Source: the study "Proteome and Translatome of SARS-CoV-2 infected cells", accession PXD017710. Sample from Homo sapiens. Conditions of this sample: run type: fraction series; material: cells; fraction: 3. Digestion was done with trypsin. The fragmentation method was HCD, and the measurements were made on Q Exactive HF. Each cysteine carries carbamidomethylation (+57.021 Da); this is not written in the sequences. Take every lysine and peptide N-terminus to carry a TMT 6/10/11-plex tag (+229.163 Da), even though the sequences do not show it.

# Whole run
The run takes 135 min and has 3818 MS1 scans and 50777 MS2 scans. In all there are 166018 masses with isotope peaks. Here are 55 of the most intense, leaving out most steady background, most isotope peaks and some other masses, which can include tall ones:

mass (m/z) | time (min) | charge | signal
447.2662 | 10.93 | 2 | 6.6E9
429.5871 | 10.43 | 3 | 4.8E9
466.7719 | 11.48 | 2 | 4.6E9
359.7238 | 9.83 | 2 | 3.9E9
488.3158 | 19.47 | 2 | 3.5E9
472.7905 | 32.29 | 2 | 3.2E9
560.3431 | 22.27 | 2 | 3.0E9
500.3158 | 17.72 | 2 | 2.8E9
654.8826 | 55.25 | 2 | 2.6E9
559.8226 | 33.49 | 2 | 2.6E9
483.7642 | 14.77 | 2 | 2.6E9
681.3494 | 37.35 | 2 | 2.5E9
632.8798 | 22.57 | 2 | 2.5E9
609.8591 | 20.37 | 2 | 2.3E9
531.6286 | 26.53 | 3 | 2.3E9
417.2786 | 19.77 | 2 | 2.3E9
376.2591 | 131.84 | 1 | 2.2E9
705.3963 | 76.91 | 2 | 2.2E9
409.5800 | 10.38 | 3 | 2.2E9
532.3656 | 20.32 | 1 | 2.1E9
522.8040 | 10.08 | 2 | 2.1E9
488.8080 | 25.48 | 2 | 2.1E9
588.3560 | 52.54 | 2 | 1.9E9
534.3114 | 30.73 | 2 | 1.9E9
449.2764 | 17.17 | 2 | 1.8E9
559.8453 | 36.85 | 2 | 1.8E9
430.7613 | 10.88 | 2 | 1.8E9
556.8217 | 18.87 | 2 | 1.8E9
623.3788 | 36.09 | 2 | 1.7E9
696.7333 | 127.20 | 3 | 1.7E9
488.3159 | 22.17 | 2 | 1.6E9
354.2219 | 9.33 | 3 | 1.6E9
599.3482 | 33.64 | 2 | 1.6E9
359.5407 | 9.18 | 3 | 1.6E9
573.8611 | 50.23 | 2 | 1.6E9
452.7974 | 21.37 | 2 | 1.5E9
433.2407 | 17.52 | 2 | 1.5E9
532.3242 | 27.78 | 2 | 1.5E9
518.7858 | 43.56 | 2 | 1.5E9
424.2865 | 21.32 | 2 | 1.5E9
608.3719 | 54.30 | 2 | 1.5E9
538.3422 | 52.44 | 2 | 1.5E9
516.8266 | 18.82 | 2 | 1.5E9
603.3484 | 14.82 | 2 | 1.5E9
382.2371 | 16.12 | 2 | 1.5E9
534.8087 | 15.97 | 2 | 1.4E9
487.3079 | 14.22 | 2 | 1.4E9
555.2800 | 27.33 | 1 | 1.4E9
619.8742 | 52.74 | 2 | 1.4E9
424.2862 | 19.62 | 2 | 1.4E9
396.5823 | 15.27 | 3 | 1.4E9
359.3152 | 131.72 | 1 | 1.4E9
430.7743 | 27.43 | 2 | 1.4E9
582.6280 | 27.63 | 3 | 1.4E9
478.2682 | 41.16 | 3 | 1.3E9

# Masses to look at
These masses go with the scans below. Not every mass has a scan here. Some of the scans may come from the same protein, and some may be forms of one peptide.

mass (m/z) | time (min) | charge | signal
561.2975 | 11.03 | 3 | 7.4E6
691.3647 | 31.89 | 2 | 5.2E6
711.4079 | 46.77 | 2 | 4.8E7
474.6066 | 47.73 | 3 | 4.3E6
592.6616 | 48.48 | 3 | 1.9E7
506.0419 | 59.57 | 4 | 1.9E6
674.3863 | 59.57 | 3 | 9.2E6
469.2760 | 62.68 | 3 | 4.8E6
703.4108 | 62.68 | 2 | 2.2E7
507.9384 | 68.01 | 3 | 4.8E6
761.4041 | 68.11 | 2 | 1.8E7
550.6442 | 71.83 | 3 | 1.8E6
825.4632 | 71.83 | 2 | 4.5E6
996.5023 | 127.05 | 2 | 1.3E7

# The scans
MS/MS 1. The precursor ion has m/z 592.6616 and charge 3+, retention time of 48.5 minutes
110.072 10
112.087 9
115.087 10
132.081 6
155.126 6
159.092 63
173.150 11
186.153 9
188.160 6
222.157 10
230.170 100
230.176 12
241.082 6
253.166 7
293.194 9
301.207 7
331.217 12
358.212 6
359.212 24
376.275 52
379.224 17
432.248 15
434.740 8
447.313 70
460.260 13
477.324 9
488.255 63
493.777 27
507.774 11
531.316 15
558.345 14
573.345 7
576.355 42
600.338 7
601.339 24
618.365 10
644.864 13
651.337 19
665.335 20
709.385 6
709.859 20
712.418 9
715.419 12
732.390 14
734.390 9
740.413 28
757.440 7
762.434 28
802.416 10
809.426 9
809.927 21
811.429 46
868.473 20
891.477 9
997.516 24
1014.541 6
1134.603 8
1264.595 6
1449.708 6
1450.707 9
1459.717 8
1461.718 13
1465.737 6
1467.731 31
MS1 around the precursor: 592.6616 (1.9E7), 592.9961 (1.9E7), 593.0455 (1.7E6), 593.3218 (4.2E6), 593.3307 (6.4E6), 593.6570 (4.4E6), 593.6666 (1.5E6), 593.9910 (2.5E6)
Peak annotations: 376.275 = y1, 447.313 = y2, 576.355 = y3, 762.434 = y4, 891.477 = y5, 644.864 = y8++, 709.385 = y9++, 359.212 = b1, 488.255 = b2, 601.339 = b3, 757.440 = b4, 379.224 = b4++, 1014.541 = b6, 507.774 = b6++, 665.335 = b8++, 558.345 = y3-H2O, 740.413 = b4-NH3, 868.473 = b5-NH3, 434.740 = b5-NH3++, 997.516 = b6-NH3, 331.217 = a1, 460.260 = a2, 573.345 = a3, 112.087 = imm(R-NH3), 159.092 = imm(W), 230.170 = cleaved tag
ID: EELRQEWEAK, confident, 99%
Protein: Protein FAM50A (FAM50A, Q14320)

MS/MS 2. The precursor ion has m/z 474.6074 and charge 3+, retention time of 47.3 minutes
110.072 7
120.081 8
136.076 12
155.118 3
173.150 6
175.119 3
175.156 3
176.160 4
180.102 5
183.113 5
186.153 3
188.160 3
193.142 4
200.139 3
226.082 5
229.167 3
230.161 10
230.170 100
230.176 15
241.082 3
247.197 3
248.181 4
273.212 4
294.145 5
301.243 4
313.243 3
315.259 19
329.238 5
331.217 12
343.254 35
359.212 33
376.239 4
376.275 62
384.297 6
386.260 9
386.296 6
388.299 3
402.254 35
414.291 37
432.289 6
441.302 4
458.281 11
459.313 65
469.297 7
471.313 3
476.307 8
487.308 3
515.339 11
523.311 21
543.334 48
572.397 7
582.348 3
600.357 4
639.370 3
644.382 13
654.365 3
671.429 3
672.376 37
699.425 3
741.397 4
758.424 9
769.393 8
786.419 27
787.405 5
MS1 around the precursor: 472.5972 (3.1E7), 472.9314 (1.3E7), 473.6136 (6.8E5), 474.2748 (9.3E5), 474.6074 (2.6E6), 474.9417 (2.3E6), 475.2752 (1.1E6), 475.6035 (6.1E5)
Peak annotations: 376.275 = y1, 523.311 = y2, 343.254 = b1, 414.291 = b2, 543.334 = b3, 672.376 = b4, 786.419 = b5, 459.313 = y2-CH4SO, 572.397 = y3-CH4SO, 654.365 = b4-H2O, 769.393 = b5-NH3, 315.259 = a1, 386.296 = a2, 515.339 = a3, 644.382 = a4, 758.424 = a5, 230.170 = cleaved tag
ID: IAEENIM(+15.99)K, confident, 99%
Protein: Protein FAM50A (FAM50A, Q14320)

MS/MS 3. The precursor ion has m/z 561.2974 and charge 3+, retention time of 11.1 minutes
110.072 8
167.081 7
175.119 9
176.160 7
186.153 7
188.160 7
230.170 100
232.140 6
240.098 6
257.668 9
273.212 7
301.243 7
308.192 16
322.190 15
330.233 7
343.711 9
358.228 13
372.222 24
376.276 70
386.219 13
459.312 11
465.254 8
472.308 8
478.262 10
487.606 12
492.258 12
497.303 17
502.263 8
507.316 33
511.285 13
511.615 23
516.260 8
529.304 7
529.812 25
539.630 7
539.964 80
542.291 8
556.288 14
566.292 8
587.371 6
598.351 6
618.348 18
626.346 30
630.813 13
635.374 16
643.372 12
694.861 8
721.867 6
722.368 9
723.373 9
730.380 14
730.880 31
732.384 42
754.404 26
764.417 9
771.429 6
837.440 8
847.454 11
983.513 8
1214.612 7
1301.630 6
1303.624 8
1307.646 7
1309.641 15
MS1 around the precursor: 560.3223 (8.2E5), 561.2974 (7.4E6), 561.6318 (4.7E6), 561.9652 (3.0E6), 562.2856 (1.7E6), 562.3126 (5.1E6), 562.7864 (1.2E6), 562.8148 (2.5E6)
Peak annotations: 376.276 = y1, 507.316 = y2, 635.374 = y3, 764.417 = y4, 358.228 = b1, 257.668 = b2++, 643.372 = b3, 322.190 = b3++, 771.429 = b4, 386.219 = b4++, 618.348 = y3-NH3, 847.454 = y5-CH4SO, 497.303 = b2-NH3, 626.346 = b3-NH3, 754.404 = b4-NH3, 983.513 = b6-CH4SO, 330.233 = a1, 539.964 = p-CH4SO+++, 230.170 = cleaved tag
ID: QREQM(+15.99)EQMK, confident, 99%
Protein: Protein FAM50A (FAM50A, Q14320)

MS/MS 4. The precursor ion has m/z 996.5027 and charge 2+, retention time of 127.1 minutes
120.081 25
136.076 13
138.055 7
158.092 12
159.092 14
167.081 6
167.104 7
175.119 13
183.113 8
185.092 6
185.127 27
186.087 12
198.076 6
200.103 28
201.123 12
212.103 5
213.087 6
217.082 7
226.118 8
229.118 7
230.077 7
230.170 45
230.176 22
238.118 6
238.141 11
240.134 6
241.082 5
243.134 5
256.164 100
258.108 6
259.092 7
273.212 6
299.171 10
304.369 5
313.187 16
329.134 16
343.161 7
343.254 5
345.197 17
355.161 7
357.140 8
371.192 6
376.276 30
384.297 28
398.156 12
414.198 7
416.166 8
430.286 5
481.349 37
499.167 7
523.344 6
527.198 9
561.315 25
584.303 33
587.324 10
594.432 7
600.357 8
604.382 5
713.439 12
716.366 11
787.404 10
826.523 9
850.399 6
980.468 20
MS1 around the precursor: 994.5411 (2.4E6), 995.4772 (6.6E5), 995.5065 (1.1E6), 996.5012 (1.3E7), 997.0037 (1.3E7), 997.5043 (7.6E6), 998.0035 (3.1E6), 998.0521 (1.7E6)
Peak annotations: 175.119 = y1, 561.315 = y4, 345.197 = b1, 587.324 = b3, 716.366 = b4, 787.404 = b5, 158.092 = y1-NH3, 430.286 = a2, 159.092 = imm(W), 230.170 = cleaved tag
ID: DLEEALEMGVDWSLR, fairly confident, 90%
Protein: RNA-splicing ligase RtcB homolog (RTCB, Q9Y3I0)

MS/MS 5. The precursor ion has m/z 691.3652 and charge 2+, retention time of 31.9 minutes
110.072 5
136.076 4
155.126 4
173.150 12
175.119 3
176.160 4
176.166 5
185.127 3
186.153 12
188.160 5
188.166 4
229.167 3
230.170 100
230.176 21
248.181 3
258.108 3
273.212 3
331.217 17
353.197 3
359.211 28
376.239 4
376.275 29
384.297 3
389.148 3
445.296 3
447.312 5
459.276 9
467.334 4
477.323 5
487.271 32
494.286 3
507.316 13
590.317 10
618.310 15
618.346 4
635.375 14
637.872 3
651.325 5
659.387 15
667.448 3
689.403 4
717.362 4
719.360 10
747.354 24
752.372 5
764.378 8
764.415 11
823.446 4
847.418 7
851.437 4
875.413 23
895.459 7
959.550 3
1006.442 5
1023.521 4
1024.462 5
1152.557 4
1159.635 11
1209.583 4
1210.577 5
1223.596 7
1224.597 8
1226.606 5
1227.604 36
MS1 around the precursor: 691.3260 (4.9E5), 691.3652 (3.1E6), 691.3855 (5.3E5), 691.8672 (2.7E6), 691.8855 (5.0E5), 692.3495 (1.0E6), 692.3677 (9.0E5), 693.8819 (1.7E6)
Relative to scan 3, this peptide measures about 300.15 Da lighter. Recurring here: scan 3's y1, y2, y3 and y4.
Peak annotations: 376.275 = y1, 507.316 = y2, 635.375 = y3, 764.415 = y4, 895.459 = y5, 1023.521 = y6, 359.211 = b1, 487.271 = b2, 618.310 = b3, 747.354 = b4, 875.413 = b5, 618.346 = y3-NH3, 331.217 = a1, 459.276 = a2, 590.317 = a3, 719.360 = a4, 847.418 = a5, 389.148 = int(QME), 230.170 = cleaved tag
ID: EQMEQMK, confident, 99%
Protein: Protein FAM50A (FAM50A, Q14320)

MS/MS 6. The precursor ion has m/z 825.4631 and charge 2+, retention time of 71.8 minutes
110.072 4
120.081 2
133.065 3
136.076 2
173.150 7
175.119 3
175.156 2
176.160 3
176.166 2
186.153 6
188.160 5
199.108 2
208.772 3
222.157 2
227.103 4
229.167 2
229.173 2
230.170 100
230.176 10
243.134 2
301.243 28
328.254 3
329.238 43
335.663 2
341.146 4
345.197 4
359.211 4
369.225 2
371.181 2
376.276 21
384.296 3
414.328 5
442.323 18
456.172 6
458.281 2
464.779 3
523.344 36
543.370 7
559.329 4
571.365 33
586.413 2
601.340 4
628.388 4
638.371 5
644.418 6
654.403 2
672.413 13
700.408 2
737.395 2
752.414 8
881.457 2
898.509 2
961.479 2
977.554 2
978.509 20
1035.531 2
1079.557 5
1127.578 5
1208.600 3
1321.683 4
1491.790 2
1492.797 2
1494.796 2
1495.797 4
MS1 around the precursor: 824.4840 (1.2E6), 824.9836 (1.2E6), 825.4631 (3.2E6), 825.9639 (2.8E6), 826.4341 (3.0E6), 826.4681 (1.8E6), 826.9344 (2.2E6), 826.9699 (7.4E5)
Peak annotations: 376.276 = y1, 523.344 = y2, 638.371 = y3, 752.414 = y4, 881.457 = y5, 978.509 = y6, 1079.557 = y7, 1208.600 = y8, 1321.683 = y9, 329.238 = b1, 442.323 = b2, 571.365 = b3, 672.413 = b4, 898.509 = b6, 1127.578 = b8, 961.479 = y6-NH3, 654.403 = b4-H2O, 301.243 = a1, 414.328 = a2, 543.370 = a3, 644.418 = a4, 199.108 = int(TP), 227.103 = int(PE), 243.134 = int(IE), 341.146 = int(PEN), 456.172 = int(PEND), 120.081 = imm(F), 230.170 = cleaved tag
ID: VIETPENDFK, confident, 99%
Protein: Nuclear speckle splicing regulatory protein 1 (NSRP1, Q9H0G5)

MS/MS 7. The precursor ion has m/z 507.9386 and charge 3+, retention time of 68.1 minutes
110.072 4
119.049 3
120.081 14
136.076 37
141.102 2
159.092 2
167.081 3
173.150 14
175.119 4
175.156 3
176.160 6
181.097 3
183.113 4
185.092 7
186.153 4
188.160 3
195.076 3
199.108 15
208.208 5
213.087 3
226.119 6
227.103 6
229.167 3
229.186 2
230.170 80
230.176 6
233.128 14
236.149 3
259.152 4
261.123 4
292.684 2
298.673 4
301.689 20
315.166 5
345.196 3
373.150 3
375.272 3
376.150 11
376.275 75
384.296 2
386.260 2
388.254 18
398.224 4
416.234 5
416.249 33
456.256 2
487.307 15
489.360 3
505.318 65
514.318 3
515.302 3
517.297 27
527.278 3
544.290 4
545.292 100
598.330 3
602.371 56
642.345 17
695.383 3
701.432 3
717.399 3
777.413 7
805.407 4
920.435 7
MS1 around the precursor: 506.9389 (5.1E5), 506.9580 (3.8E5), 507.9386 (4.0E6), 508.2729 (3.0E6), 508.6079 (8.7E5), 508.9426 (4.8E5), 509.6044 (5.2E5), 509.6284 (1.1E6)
Peak annotations: 376.275 = y1, 505.318 = y2, 602.371 = y3, 301.689 = y3++, 717.399 = y4, 416.249 = b1, 545.292 = b2, 642.345 = b3, 805.407 = b4, 920.435 = b5, 487.307 = y2-H2O, 292.684 = y3-H2O++, 527.278 = b2-H2O, 388.254 = a1, 517.297 = a2, 777.413 = a4, 185.092 = int(DP-CO), 199.108 = int(EP-CO), 213.087 = int(DP), 227.103 = int(EP), 233.128 = int(PY-CO), 261.123 = int(PY), 376.150 = int(PYD), 136.076 = imm(Y), 159.092 = imm(W), 230.170 = cleaved tag
ID: WEPYDPEK, confident, 99%
Protein: Protein FAM50A (FAM50A, Q14320)

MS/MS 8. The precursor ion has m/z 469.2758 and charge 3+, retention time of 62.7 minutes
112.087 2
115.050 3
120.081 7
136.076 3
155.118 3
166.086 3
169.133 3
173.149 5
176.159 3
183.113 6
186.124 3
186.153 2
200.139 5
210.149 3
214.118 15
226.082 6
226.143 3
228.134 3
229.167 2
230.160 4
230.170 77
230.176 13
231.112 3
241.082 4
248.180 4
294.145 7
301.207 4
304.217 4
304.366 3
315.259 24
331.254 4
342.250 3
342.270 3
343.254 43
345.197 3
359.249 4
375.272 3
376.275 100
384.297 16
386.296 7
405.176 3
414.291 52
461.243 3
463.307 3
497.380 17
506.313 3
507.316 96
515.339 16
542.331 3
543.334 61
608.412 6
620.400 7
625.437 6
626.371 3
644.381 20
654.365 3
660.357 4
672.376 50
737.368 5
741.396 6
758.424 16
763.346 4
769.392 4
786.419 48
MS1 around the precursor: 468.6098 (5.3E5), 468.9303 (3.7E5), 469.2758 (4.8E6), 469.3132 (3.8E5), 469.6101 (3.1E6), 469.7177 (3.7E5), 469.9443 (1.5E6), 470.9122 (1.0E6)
Compared with scan 2, this peptide measures about 15.99 Da lighter. The peaks in common include that scan's b1, b2, b3, b4, b5 and y1. Shifted by that mass: scan 2's y2 to 507.316.
Peak annotations: 376.275 = y1, 507.316 = y2, 620.400 = y3, 343.254 = b1, 414.291 = b2, 543.334 = b3, 672.376 = b4, 786.419 = b5, 359.249 = y1-NH3, 654.365 = b4-H2O, 769.392 = b5-NH3, 315.259 = a1, 386.296 = a2, 515.339 = a3, 644.381 = a4, 758.424 = a5, 200.139 = int(NI-CO), 228.134 = int(NI), 230.170 = cleaved tag
ID: IAEENIMK, confident, 99%
Protein: Protein FAM50A (FAM50A, Q14320)

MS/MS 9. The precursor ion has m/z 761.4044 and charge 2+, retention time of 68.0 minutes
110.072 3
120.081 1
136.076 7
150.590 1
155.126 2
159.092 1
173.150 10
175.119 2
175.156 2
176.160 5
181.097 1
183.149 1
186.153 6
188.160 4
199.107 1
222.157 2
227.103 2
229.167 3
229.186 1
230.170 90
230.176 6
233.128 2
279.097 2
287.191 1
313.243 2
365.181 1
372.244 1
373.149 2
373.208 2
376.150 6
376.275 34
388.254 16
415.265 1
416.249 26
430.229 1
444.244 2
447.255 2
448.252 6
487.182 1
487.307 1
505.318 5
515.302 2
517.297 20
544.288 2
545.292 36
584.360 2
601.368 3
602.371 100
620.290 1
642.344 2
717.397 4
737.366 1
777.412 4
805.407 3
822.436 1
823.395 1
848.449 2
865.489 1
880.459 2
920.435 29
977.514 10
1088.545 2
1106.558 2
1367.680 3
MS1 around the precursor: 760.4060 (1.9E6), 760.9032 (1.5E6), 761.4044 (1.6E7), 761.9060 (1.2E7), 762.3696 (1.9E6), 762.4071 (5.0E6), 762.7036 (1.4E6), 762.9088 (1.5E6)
The same neutral mass as scan 7, at another charge and at about the same time. Recurring here: that scan's b2, b3, b4, b5, y1, y2, y3 and y4.
Peak annotations: 376.275 = y1, 505.318 = y2, 602.371 = y3, 717.397 = y4, 880.459 = y5, 977.514 = y6, 1106.558 = y7, 416.249 = b1, 545.292 = b2, 642.344 = b3, 805.407 = b4, 920.435 = b5, 487.307 = y2-H2O, 584.360 = y3-H2O, 1088.545 = y7-H2O, 388.254 = a1, 517.297 = a2, 777.412 = a4, 199.107 = int(EP-CO), 227.103 = int(EP), 279.097 = int(YD), 376.150 = int(PYD), 136.076 = imm(Y), 159.092 = imm(W), 230.170 = cleaved tag
ID: WEPYDPEK, confident, 99%
Protein: Protein FAM50A (FAM50A, Q14320)

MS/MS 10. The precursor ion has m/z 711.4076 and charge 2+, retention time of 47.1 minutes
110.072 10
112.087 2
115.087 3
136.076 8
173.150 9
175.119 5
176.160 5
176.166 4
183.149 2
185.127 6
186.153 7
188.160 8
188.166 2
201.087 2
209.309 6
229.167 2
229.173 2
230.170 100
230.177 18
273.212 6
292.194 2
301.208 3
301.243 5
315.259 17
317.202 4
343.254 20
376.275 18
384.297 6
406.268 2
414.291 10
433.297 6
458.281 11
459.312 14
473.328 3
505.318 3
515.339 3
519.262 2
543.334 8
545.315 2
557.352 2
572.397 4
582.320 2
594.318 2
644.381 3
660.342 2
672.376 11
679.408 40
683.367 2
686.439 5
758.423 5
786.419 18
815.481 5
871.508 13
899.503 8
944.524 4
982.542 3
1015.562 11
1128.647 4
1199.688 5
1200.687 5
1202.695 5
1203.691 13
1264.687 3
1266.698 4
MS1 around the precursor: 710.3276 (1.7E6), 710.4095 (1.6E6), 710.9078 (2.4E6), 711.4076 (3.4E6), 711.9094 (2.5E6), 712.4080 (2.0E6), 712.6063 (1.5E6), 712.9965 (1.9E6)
The same neutral mass as scan 2, at another charge and at about the same time. Recurring here: scan 2's b1, b2, b3, b4, b5 and y1.
Peak annotations: 376.275 = y1, 343.254 = b1, 414.291 = b2, 543.334 = b3, 672.376 = b4, 786.419 = b5, 899.503 = b6, 459.312 = y2-CH4SO, 572.397 = y3-CH4SO, 686.439 = y4-CH4SO, 815.481 = y5-CH4SO, 944.524 = y6-CH4SO, 1015.562 = y7-CH4SO, 982.542 = b7-CH4SO, 315.259 = a1, 515.339 = a3, 644.381 = a4, 758.423 = a5, 871.508 = a6, 679.408 = p-CH4SO++, 230.170 = cleaved tag
ID: IAEENIM(+15.99)K, confident, 99%
Protein: Protein FAM50A (FAM50A, Q14320)

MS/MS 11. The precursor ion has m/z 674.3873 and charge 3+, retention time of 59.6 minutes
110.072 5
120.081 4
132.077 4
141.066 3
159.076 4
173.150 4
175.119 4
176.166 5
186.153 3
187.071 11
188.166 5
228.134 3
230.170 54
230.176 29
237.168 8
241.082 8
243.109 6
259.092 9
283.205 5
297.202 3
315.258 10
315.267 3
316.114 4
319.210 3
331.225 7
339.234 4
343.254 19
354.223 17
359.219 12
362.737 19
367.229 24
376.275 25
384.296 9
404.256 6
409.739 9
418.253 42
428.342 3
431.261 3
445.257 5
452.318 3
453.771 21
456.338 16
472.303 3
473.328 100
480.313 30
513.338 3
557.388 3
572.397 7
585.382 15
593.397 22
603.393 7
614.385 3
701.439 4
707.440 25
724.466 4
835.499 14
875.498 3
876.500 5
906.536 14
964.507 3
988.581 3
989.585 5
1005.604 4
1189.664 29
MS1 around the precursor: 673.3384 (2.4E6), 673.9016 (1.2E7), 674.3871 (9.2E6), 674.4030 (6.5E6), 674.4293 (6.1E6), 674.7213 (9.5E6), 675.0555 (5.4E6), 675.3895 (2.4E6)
Peak annotations: 376.275 = y1, 473.328 = y2, 237.168 = y2++, 572.397 = y3, 701.439 = y4, 367.229 = b1, 480.313 = b2, 593.397 = b3, 297.202 = b3++, 707.440 = b4, 354.223 = b4++, 835.499 = b5, 418.253 = b5++, 906.536 = b6, 453.771 = b6++, 1005.604 = b7, 409.739 = b5-NH3++, 445.257 = b6-NH3++, 988.581 = b7-NH3, 339.234 = a1, 452.318 = a2, 159.076 = int(GE-CO), 187.071 = int(GE), 228.134 = int(LN), 241.082 = int(EE-H2O), 243.109 = int(NQ), 259.092 = int(EE), 316.114 = int(GEE), 110.072 = imm(H), 230.170 = cleaved tag
ID: HLLNQAVGEEEVPK, confident, 99%
Protein: Nuclear speckle splicing regulatory protein 1 (NSRP1, Q9H0G5)

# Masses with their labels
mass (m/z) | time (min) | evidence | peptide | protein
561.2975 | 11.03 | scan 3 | QREQM(+15.99)EQMK | FAM50A
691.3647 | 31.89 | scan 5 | EQMEQMK | FAM50A
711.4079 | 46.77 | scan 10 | IAEENIM(+15.99)K | FAM50A
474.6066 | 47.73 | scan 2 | IAEENIM(+15.99)K | FAM50A
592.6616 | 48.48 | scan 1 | EELRQEWEAK | FAM50A
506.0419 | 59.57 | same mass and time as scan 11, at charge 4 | HLLNQAVGEEEVPK | NSRP1
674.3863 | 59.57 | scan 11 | HLLNQAVGEEEVPK | NSRP1
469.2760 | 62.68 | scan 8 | IAEENIMK | FAM50A
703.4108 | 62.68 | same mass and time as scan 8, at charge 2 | IAEENIMK | FAM50A
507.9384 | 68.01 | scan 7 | WEPYDPEK | FAM50A
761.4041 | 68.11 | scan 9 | WEPYDPEK | FAM50A
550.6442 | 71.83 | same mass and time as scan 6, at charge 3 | VIETPENDFK | NSRP1
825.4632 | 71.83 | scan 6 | VIETPENDFK | NSRP1
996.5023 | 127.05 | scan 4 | DLEEALEMGVDWSLR | RTCB

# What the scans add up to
- Scans 1, 2, 3, 5, 7, 8, 9 and 10: 5 peptides of Protein FAM50A (FAM50A, Q14320). These scans cover residues 24-32, 35-42, 181-190 and 324-331 of its 339 residues.
- Scans 6 and 11: 2 peptides of Nuclear speckle splicing regulatory protein 1 (NSRP1, Q9H0G5). These scans cover residues 186-199 and 272-281 of its 558 residues.